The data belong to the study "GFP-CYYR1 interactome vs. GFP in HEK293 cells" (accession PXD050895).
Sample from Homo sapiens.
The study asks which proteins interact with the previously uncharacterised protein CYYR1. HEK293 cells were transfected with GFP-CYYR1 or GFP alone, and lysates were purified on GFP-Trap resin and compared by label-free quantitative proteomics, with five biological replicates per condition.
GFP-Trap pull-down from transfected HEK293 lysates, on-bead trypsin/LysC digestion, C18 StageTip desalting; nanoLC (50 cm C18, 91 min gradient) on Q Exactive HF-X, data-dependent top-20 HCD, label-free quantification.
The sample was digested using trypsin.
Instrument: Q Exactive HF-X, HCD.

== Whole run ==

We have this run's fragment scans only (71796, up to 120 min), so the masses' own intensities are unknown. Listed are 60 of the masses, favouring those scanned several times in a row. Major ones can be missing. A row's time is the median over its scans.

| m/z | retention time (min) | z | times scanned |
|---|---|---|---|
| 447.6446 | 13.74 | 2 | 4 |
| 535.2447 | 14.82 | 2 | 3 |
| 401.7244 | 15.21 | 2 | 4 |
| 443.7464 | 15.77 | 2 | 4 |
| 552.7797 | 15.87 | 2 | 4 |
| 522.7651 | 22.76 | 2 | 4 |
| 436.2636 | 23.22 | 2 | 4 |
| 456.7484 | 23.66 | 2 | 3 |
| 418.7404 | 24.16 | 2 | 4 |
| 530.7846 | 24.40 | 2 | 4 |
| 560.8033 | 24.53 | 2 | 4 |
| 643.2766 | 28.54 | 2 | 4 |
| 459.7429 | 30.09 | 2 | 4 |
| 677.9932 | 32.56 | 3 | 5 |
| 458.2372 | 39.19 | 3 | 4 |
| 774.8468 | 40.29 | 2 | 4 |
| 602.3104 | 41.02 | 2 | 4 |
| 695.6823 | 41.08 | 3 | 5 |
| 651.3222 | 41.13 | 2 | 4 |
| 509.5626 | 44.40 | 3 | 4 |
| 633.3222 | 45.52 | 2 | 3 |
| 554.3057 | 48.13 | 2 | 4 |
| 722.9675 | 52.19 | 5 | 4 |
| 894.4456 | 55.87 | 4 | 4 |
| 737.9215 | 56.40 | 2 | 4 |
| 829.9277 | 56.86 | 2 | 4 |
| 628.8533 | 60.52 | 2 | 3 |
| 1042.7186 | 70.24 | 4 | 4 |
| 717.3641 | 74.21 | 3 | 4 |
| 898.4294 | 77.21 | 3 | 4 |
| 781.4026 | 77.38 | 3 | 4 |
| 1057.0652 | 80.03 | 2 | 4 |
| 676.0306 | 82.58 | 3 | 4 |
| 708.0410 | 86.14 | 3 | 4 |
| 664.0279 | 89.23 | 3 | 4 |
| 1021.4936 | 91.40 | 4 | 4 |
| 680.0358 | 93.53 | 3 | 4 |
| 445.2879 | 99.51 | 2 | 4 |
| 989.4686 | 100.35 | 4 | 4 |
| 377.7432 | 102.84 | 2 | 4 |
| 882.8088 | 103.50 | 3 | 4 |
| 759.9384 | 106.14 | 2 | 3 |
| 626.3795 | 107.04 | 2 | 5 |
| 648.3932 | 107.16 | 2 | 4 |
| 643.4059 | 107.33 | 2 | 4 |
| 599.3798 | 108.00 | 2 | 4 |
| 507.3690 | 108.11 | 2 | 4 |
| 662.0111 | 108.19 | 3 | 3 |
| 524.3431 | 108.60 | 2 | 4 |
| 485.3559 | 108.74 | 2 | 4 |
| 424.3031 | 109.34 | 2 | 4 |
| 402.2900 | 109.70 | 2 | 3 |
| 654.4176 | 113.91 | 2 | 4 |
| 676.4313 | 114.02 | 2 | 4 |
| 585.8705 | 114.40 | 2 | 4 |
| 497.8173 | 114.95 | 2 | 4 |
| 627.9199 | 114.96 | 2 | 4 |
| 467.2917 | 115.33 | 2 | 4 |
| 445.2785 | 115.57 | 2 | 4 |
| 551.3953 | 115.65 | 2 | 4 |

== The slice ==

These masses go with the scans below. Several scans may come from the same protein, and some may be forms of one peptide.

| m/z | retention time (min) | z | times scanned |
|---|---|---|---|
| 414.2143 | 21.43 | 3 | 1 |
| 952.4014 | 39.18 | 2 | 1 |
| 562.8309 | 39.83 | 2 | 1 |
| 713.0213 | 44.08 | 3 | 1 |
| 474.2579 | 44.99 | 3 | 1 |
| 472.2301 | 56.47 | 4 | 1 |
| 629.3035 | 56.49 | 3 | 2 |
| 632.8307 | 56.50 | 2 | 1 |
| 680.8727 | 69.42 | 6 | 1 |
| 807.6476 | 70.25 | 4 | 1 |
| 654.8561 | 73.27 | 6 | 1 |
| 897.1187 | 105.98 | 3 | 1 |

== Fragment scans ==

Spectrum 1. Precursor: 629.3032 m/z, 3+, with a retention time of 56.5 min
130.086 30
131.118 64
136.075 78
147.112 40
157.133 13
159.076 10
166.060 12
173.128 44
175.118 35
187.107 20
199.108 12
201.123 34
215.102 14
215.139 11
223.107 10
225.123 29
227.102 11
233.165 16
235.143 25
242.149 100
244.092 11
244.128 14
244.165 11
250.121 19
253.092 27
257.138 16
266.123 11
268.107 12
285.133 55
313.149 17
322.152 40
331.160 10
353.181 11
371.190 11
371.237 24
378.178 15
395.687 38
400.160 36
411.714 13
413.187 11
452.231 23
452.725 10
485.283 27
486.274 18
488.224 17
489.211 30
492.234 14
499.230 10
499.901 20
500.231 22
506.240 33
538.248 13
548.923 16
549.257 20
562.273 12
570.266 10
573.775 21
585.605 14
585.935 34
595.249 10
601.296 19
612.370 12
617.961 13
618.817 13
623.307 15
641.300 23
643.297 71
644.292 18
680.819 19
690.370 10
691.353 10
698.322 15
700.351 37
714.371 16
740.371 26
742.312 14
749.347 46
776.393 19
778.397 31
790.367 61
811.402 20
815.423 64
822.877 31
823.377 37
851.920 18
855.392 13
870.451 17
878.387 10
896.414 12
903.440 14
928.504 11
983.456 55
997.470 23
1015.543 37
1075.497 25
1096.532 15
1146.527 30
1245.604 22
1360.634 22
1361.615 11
Identified fragments: y1 +K (147.112), y2 +C (250.121), y3 +Q (378.178), y4 +Q (506.240), y5 +H (643.297), y5(2+) (322.152), y6 +F (790.367), y6(2+) (395.687), y7 +I (903.440), y7(2+) (452.231), y9 +GD (1075.497), y9(2+) (538.248), y10 +A (1146.527), y10(2+) (573.775), y11 +V (1245.604), y11(2+) (623.307), y12 +D (1360.634), y12(2+) (680.819), y13(2+) +H (749.347), y13(3+) (499.901), y14(2+) +F (822.877), y14(3+) (548.923), b2 +LQ (242.149), b5 +FHD (641.300), b6 +V (740.371), b7 +A (811.402), b9 +GD (983.456), b9(2+) (492.234), b10 +I (1096.532), y1-NH3 (130.086), y4-NH3 (489.211), y15-NH3(2+) (878.387), b2-NH3 (225.123), internal-DV-CO (187.107), internal-DV (215.102), internal-AGD (244.092), internal-HD (253.092), internal-FH-CO (257.138), internal-HQ (266.123), internal-FH (285.133), internal-FHD (400.160), internal-FHDV (499.230), y13(3+) iso1 (500.231), y14(3+) iso1 (549.257), y14(2+) iso1 (823.377)
Possible identities:
#1 LQFHDVAGDIFHQQCK | near certain, 99%
From: Glucose-6-phosphate 1-dehydrogenase (G6PD, P11413)

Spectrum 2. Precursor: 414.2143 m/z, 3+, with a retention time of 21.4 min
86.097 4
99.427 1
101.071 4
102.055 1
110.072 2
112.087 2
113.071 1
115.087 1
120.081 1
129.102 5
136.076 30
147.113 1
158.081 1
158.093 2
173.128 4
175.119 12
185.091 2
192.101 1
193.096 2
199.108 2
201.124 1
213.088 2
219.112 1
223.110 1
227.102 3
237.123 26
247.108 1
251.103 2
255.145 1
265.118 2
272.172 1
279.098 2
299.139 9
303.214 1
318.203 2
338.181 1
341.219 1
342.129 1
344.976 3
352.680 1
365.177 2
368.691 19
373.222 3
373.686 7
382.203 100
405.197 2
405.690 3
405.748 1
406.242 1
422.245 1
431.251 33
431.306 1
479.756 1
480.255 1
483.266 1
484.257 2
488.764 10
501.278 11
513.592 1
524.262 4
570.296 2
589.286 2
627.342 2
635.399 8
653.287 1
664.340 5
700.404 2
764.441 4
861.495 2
Identified fragments: y1 +R (175.119), y2 +K (303.214), y3 +K (431.306), y5 +GF (635.399), y5(2+) (318.203), y6 +E (764.441), y7 +P (861.495), y7(2+) (431.251), y8(2+) +D (488.764), y9(2+) +Y (570.296), b2 +TY (265.118), y1-NH3 (158.093), y7-H2O(2+) (422.245), y8-H2O(2+) (479.756), y8-NH3(2+) (480.255), b2-H2O (247.108), a2 (237.123), internal-DPE (342.129), imm. E (102.055), imm. R-NH3 (112.087), imm. F (120.081), imm. Y (136.076)
Possible identities:
#1 TYDPEGFKKR | near certain, 99%
From: Diphosphoinositol polyphosphate phosphohydrolase 3-alpha (NUDT10, Q8NFP7) (or a close relative)

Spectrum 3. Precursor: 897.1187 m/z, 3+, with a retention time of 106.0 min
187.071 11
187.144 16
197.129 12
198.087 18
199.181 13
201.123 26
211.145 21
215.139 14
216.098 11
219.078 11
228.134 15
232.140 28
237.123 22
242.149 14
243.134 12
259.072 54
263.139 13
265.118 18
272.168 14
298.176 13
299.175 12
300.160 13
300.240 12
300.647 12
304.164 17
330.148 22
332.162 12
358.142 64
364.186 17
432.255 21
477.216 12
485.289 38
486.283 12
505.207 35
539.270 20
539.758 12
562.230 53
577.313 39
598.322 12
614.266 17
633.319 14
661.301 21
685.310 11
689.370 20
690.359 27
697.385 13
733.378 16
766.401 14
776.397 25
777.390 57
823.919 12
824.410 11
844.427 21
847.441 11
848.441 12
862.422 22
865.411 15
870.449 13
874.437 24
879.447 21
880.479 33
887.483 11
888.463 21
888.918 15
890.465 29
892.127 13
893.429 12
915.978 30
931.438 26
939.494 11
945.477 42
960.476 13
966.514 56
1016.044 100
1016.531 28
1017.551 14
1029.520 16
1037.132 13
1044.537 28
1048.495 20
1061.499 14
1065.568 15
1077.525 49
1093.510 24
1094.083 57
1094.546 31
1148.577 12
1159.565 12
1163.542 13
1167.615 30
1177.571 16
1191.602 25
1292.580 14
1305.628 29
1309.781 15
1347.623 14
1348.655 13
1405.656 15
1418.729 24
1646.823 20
Identified fragments: y2 +GR (232.140), y4 +SI (432.255), y7 +DSV (733.378), y8 +E (862.422), y9 +W (1048.495), y10 +D (1163.542), y11 +E (1292.580), y12 +L (1405.656), y14(2+) +EL (824.410), b2 +TY (265.118), b3 +V (364.186), y8-H2O (844.427), a2 (237.123), p-H2O(3+) (890.465)
Possible identities:
#1 TYVYVLTVTELLEDWEDSVSIGR at M+2 | very likely, 90%
From: Diphosphoinositol polyphosphate phosphohydrolase 3-alpha (NUDT10, Q8NFP7) (or a close relative)

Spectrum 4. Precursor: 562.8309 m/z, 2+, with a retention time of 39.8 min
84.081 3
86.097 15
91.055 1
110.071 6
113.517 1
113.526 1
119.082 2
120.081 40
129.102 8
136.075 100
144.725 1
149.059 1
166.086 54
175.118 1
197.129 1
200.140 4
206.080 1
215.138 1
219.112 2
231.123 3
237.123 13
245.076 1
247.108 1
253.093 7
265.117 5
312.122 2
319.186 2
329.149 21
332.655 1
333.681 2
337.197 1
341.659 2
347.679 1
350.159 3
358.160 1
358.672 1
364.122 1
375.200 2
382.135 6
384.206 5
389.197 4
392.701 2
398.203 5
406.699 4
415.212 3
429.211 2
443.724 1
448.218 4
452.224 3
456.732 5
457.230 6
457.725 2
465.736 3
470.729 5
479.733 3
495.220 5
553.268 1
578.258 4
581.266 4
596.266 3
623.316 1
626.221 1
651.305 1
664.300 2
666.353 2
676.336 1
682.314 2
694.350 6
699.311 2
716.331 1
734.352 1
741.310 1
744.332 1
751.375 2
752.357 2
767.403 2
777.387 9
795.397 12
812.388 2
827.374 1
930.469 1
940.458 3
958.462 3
Identified fragments: none made
Possible identities: unidentified

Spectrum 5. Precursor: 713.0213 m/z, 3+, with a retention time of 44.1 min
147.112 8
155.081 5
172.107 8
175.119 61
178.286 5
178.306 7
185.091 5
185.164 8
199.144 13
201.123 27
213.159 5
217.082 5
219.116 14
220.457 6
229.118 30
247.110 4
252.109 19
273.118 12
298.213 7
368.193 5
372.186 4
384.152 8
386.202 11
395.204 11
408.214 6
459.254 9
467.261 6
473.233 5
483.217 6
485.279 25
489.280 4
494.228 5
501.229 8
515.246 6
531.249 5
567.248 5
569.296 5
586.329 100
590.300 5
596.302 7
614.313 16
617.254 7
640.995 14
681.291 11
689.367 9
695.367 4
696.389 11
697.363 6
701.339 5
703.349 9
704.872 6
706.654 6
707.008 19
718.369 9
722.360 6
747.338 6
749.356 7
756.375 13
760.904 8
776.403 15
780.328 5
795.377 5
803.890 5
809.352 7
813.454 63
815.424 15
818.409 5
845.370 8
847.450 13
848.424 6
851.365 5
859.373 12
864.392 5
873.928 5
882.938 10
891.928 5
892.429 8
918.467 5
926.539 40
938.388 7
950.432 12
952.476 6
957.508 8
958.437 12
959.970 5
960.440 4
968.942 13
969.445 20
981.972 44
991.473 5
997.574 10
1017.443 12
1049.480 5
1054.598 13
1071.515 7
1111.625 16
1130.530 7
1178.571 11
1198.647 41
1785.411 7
Identified fragments: y1 +R (175.119), y10(2+) (590.300), y12(2+) +VL (696.389), y13(2+) +E (760.904), y14(2+) +D (818.409), y15(2+) +E (882.938), y16(3+) +R (640.995), b2 +SE (217.082), b5 +RED (617.254), b7 +EV (845.370), b8 +L (958.437), b9 +L (1071.515), b17(2+) (981.972), y2-NH3 (273.118), y8-NH3 (950.432), y15-H2O(2+) (873.928), y16-NH3(2+) (952.476), p-H2O(3+) (707.008)
Possible identities:
#1 SEREDEVLLVSSSRYPDR | near certain, 99%
From: Diphosphoinositol polyphosphate phosphohydrolase 3-alpha (NUDT10, Q8NFP7) (or a close relative)

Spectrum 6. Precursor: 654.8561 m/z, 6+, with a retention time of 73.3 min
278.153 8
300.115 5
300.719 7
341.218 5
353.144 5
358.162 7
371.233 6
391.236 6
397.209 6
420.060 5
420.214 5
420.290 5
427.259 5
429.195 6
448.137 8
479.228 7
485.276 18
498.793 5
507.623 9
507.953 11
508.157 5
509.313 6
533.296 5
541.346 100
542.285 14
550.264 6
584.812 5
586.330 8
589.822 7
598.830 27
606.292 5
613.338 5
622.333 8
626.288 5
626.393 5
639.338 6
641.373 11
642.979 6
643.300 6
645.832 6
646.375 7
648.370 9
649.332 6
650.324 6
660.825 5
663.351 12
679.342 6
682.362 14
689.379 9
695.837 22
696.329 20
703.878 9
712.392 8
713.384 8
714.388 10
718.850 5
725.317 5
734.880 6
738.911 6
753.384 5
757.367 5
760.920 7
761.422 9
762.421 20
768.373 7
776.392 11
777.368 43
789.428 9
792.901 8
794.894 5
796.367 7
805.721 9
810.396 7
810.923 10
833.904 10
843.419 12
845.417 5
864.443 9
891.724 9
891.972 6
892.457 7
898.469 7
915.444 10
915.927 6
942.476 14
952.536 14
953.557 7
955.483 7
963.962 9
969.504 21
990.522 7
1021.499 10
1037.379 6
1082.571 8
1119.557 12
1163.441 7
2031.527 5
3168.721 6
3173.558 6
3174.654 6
Identified fragments: y2 +MK (278.153), y3 +L (391.236), y13(2+) (695.837), y14(2+) +Y (777.368), y15(2+) +I (833.904), y16(2+) +Y (915.444), y17(2+) +P (963.962), y17(3+) (642.979), y14-H2O(2+) (768.373)
Possible identities:
#1 IFTPLLHQIELEKPKPIPYIYGSRGPTEADELMK | toss-up, 60%
From: Glucose-6-phosphate 1-dehydrogenase (G6PD, P11413), if the peptide is right

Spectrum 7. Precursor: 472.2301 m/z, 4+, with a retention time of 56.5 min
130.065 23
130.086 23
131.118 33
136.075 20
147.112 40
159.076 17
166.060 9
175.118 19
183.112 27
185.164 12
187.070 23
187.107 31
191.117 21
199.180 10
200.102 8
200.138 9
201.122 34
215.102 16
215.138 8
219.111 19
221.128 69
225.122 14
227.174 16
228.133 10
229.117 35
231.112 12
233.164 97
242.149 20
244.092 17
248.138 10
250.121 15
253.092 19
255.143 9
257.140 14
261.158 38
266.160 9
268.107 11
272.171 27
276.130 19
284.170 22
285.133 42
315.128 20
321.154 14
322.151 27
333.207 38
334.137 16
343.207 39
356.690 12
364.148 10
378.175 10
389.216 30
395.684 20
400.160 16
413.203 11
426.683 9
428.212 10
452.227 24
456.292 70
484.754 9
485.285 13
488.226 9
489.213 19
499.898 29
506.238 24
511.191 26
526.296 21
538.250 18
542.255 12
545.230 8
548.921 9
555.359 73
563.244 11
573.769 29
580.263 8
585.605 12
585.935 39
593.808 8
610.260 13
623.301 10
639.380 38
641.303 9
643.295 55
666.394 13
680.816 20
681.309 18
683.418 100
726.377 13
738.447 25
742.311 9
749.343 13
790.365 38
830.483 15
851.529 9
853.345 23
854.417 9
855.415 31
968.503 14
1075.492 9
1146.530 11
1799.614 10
The same neutral mass as scan 1, in a different charge state and at about the same time. Recurring here: scan 1's y9(2+), y10, y10(2+), y11(2+), y12(2+), y13(2+), y13(3+) and y14(3+).
Identified fragments: y1 +K (147.112), y2 +C (250.121), y3 +Q (378.175), y4 +Q (506.238), y5 +H (643.295), y5(2+) (322.151), y5(3+) (215.102), y6 +F (790.365), y6(2+) (395.684), y7(2+) +I (452.227), y9 +GD (1075.492), y9(2+) (538.250), y10 +A (1146.530), y10(2+) (573.769), y11(2+) +V (623.301), y12(2+) +D (680.816), y13(2+) +H (749.343), y13(3+) (499.898), y14(3+) +F (548.921), b2 +LQ (242.149), b3 +F (389.216), b5 +HD (641.303), b5(2+) (321.154), y1-NH3 (130.086), y4-H2O (488.226), y4-NH3 (489.213), b2-NH3 (225.122), internal-VAG (228.133), internal-AGD (244.092), internal-FHD (400.160)
Possible identities:
#1 LQFHDVAGDIFHQQCK | near certain, 99%
From: Glucose-6-phosphate 1-dehydrogenase (G6PD, P11413)
Looks chimeric with: LFQVLAPR (2+), giving y1 (175.118), b2 (261.158), y2 (272.171), y3 (343.207), y4 (456.292), y5 (555.359), y6 (683.418), y7 (830.483)

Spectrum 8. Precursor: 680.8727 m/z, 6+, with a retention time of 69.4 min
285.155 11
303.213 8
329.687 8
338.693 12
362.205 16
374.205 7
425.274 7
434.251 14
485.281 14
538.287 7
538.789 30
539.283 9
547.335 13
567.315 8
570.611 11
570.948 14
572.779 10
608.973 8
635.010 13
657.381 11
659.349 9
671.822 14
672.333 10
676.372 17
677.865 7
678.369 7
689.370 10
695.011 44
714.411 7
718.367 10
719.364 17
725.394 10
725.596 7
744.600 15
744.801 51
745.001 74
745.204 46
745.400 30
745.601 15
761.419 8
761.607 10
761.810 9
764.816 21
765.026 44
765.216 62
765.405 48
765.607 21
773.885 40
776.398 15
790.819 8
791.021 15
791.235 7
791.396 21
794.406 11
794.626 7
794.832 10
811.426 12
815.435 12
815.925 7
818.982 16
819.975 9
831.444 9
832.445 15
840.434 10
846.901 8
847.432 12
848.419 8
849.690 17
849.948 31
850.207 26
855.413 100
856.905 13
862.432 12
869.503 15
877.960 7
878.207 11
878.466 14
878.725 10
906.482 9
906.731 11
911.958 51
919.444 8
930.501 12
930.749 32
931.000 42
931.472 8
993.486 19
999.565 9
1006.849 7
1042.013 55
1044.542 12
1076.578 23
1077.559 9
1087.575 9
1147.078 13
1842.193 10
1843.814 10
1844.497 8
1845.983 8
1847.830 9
Identified fragments: y2 +KR (303.213), y3 +M (434.251), y4 +L (547.335), y5 +E (676.372), y5(2+) (338.693), y6 +D (791.396), y7 +A (862.432), y14(2+) (773.885), y15(2+) +Y (855.413), y15(3+) (570.611), y16(2+) +I (911.958), y17(2+) +Y (993.486), y18(2+) +P (1042.013), y18(3+) (695.011), y20(2+) +PI (1147.078), b3 +IFT (362.205), y5-NH3 (659.349), y5-H2O(2+) (329.687), y15-NH3(2+) (846.901), p-H2O(6+) (677.865), internal-IPY (374.205), internal-TPLL (425.274), y15(3+) iso1 (570.948)
Possible identities:
#1 IFTPLLHQIELEKPKPIPYIYGSRGPTEADELMKR | very likely, 90%
From: Glucose-6-phosphate 1-dehydrogenase (G6PD, P11413)

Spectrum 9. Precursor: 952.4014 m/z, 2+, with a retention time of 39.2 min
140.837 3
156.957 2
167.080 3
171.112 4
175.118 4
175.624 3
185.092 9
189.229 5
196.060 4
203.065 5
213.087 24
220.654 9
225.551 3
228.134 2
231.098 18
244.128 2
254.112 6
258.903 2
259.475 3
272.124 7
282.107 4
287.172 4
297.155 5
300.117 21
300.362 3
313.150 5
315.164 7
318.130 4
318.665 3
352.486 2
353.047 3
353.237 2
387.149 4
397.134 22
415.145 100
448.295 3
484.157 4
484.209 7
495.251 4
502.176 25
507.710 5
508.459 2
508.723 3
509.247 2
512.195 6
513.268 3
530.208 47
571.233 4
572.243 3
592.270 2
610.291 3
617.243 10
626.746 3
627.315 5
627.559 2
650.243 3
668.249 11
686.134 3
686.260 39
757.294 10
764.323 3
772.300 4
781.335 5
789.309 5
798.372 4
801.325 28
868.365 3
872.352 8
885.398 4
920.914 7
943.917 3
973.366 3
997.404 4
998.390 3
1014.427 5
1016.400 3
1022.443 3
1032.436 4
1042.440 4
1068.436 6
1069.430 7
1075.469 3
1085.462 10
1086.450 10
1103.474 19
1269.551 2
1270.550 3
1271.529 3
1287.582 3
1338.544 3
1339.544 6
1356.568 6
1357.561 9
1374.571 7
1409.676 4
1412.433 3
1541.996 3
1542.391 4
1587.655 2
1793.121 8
Identified fragments: y2 +DP (231.098), y3 +S (318.130), y5 +PD (530.208), y6 +S (617.243), y8 +PS (801.325), y9 +A (872.352), b2 +LG (171.112), b3 +G (228.134), b4 +S (315.164), b6 +PT (513.268), b7 +N (627.315), b9 +GN (798.372), b10 +S (885.398), b11 +M(ox) (1032.436), b12 +A (1103.474), b14 +PS (1287.582), b15 +S (1374.571), y2-H2O (213.087), y3-H2O (300.117), y4-H2O (415.145), y5-H2O (512.195), y7-H2O (686.260), b4-H2O (297.155), b6-H2O (495.251), b7-NH3 (610.291), b9-NH3 (781.335), b10-NH3 (868.365), b11-H2O (1014.427), b12-H2O (1085.462), b12-NH3 (1086.450), b14-H2O (1269.551), b14-NH3 (1270.550), b15-H2O (1356.568), b15-NH3 (1357.561), a4 (287.172), internal-SP-H2O (167.080), internal-SP (185.092), internal-DS (203.065), internal-PSS-H2O (254.112), internal-PSS (272.124), internal-PTN (313.150), internal-SSPD (387.149), internal-PSSPDS (571.233)
Possible identities:
#1 LGGSPTNGNSM(ox)APSSPDSDP | near certain, 99%
From: Diphosphoinositol polyphosphate phosphohydrolase 3-alpha (NUDT10, Q8NFP7) (or a close relative)

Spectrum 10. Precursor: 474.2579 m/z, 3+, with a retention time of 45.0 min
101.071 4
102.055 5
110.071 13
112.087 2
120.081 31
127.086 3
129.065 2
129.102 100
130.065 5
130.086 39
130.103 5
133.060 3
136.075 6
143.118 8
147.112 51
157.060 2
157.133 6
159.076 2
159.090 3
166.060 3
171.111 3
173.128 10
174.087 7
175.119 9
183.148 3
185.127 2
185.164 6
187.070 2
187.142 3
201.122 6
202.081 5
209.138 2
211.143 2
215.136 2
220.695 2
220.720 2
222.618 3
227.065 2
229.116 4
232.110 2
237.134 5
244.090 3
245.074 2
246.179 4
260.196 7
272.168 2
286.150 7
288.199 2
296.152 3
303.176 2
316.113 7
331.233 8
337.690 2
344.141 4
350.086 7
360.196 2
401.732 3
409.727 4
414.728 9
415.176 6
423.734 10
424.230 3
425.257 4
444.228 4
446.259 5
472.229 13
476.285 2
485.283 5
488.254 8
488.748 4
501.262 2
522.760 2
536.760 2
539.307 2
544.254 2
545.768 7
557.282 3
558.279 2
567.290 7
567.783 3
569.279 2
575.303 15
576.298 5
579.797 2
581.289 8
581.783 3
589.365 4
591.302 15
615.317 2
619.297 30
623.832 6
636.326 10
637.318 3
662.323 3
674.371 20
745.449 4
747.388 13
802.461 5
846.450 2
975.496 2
Identified fragments: y1 +K (147.112), y2 +I (260.196), y3 +A (331.233), y4 +D (446.259), y5 +E (575.303), y6 +V (674.371), y6(2+) (337.690), y7 +K (802.461), y7(2+) (401.732), b2 +RE (286.150), b3 +W (472.229), b4 +F (619.297), b5 +K (747.388), b6(2+) +V (423.734), b7 +E (975.496), b7(2+) (488.254), b8(2+) +D (545.768), b9(2+) +A (581.289), y1-H2O (129.102), y1-NH3 (130.086), y5-NH3 (558.279), y10-H2O(2+) (623.832), b6-H2O(2+) (414.728), b8-H2O(2+) (536.760), a4 (591.302), internal-AI-CO (157.133), internal-DA-CO (159.076), internal-AI (185.127), internal-DA (187.070), internal-VE-CO (201.122), internal-VE (229.116), internal-EDA (316.113), imm. E (102.055), imm. R-NH3 (112.087), imm. F (120.081), imm. W (159.090)
Possible identities:
#1 REWFKVEDAIK | near certain, 99%
From: Diphosphoinositol polyphosphate phosphohydrolase 3-alpha (NUDT10, Q8NFP7) (or a close relative)

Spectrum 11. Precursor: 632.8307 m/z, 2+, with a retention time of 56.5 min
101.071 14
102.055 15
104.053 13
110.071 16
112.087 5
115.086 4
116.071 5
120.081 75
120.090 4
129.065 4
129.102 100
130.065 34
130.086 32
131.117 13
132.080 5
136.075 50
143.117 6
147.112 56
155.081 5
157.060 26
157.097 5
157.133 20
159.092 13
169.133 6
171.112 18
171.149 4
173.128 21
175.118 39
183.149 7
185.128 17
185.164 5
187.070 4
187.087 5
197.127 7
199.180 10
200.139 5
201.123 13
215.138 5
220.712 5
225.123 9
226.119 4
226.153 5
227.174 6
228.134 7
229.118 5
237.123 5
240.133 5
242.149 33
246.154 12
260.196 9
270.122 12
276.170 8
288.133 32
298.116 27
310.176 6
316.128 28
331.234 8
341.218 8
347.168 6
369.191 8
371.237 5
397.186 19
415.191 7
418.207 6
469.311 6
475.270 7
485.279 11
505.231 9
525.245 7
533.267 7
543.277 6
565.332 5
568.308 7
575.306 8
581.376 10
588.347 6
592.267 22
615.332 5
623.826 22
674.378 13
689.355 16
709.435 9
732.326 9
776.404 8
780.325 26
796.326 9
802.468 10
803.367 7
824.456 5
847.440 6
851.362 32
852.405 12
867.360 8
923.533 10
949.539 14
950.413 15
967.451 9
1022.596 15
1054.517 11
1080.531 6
Against scan 10, the neutral mass is about 156.11 Da lighter. Shared peaks include that scan's y1, y2, y3, y5, y6 and y7. Shifted by that mass: scan 10's b3 to 316.128 (b2 here).
Identified fragments: y1 +K (147.112), y2 +I (260.196), y3 +A (331.234), y5 +ED (575.306), y6 +V (674.378), y7 +K (802.468), y8 +F (949.539), y8(2+) (475.270), y9(2+) +W (568.308), b2 +EW (316.128), y1-H2O (129.102), y1-NH3 (130.086), b2-H2O (298.116), a1 (102.055), a2 (288.133), p-H2O(2+) (623.826), imm. F (120.081), imm. W (159.092)
Possible identities:
#1 EWFKVEDAIK | near certain, 99%
From: Diphosphoinositol polyphosphate phosphohydrolase 3-alpha (NUDT10, Q8NFP7) (or a close relative)
Looks chimeric with: LQVVDQPLPVR (2+), giving y1 (175.118), b2 (242.149), b3 (341.218), y3 (371.237), y5 (581.376), y6 (709.435), y8 (923.533), y9 (1022.596)

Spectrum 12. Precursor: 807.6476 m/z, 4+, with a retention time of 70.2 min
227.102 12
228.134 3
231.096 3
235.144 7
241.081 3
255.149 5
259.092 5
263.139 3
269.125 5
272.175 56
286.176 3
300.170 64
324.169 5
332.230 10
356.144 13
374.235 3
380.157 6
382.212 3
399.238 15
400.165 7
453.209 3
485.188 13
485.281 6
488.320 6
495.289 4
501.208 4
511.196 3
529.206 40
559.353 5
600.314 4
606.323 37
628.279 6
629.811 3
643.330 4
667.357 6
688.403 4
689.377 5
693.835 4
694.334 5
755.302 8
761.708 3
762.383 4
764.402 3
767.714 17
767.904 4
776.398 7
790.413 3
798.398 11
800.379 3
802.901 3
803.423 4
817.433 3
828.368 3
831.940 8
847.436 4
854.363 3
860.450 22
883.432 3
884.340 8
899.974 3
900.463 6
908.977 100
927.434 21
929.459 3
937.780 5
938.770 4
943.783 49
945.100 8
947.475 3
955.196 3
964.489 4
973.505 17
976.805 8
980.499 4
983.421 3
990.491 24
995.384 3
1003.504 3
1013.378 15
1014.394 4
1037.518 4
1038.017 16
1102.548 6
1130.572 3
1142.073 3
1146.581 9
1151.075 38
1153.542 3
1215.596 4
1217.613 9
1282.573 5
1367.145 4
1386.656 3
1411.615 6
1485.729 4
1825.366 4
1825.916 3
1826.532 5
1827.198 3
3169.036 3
Identified fragments: y3 +KGK (332.230), y5 +GV (488.320), y6 +A (559.353), y7 +E (688.403), y8 +E (817.433), y9 +Y (980.499), y14(2+) (767.904), y15(2+) +A (803.423), y16(2+) +G (831.940), y17(2+) +G (860.450), y18(2+) +P (908.977), y18(3+) (606.323), y19(2+) +E (973.505), y20(2+) +E (1038.017), y21(2+) +E (1102.548), y22(2+) +P (1151.075), y22(3+) (767.714), y23(2+) +E (1215.596), y28(3+) (943.783), y29(3+) +V (976.805), b2 +WI (300.170), b3 +V (399.238), b7 (667.357), b8 +M (798.398), b9 +E (927.434), b11 +PE (1153.542), b12 +E (1282.573), b13 +E (1411.615), y18-H2O(2+) (899.974), y18-NH3(2+) (900.463), y19-H2O(2+) (964.489), y22-H2O(2+) (1142.073), a2 (272.175), internal-EP (227.102), internal-AGV (228.134), internal-EE-CO (231.096), internal-VY-CO (235.144), internal-EE-H2O (241.081), internal-EE (259.092), internal-VY (263.139), internal-PGGG (269.125), internal-EPE (356.144), internal-PGGGM (400.165), internal-EPEE (485.188), internal-PGGGME (529.206)
Possible identities:
#1 WIVPGGGMEPEEEPGGAAVREVYEEAGVKGK | near certain, 99%
From: Diphosphoinositol polyphosphate phosphohydrolase 3-alpha (NUDT10, Q8NFP7) (or a close relative)

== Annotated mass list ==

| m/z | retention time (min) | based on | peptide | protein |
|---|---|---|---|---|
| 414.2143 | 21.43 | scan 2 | TYDPEGFKKR | NUDT10 (or a close relative) |
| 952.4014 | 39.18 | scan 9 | LGGSPTNGNSM(ox)APSSPDSDP | NUDT10 (or a close relative) |
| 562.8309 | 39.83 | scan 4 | not assigned | - |
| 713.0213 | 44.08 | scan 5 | SEREDEVLLVSSSRYPDR | NUDT10 (or a close relative) |
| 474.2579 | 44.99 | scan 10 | REWFKVEDAIK | NUDT10 (or a close relative) |
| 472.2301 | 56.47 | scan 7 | LQFHDVAGDIFHQQCK | G6PD |
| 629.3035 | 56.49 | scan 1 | LQFHDVAGDIFHQQCK | G6PD |
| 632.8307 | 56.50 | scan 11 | EWFKVEDAIK | NUDT10 (or a close relative) |
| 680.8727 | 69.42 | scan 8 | IFTPLLHQIELEKPKPIPYIYGSRGPTEADELMKR | G6PD |
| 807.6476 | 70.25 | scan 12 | WIVPGGGMEPEEEPGGAAVREVYEEAGVKGK | NUDT10 (or a close relative) |
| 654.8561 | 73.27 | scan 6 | IFTPLLHQIELEKPKPIPYIYGSRGPTEADELMK (uncertain) | G6PD, if the peptide is right |
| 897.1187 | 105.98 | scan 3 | TYVYVLTVTELLEDWEDSVSIGR at M+2 | NUDT10 (or a close relative) |

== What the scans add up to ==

- Scans 1, 7 and 8: 2 peptides of Glucose-6-phosphate 1-dehydrogenase (G6PD, P11413). These scans cover residues 371-386 and 464-498 of its 515 residues. Scan 6 may belong here too.
- Scans 2, 3, 5, 9, 10, 11 and 12: 7 peptides of Diphosphoinositol polyphosphate phosphohydrolase 3-alpha (NUDT10, Q8NFP7). These scans cover residues 10-19, 27-75, 93-115, 117-127 and 145-164 of its 164 residues. Each could also come from a close relative.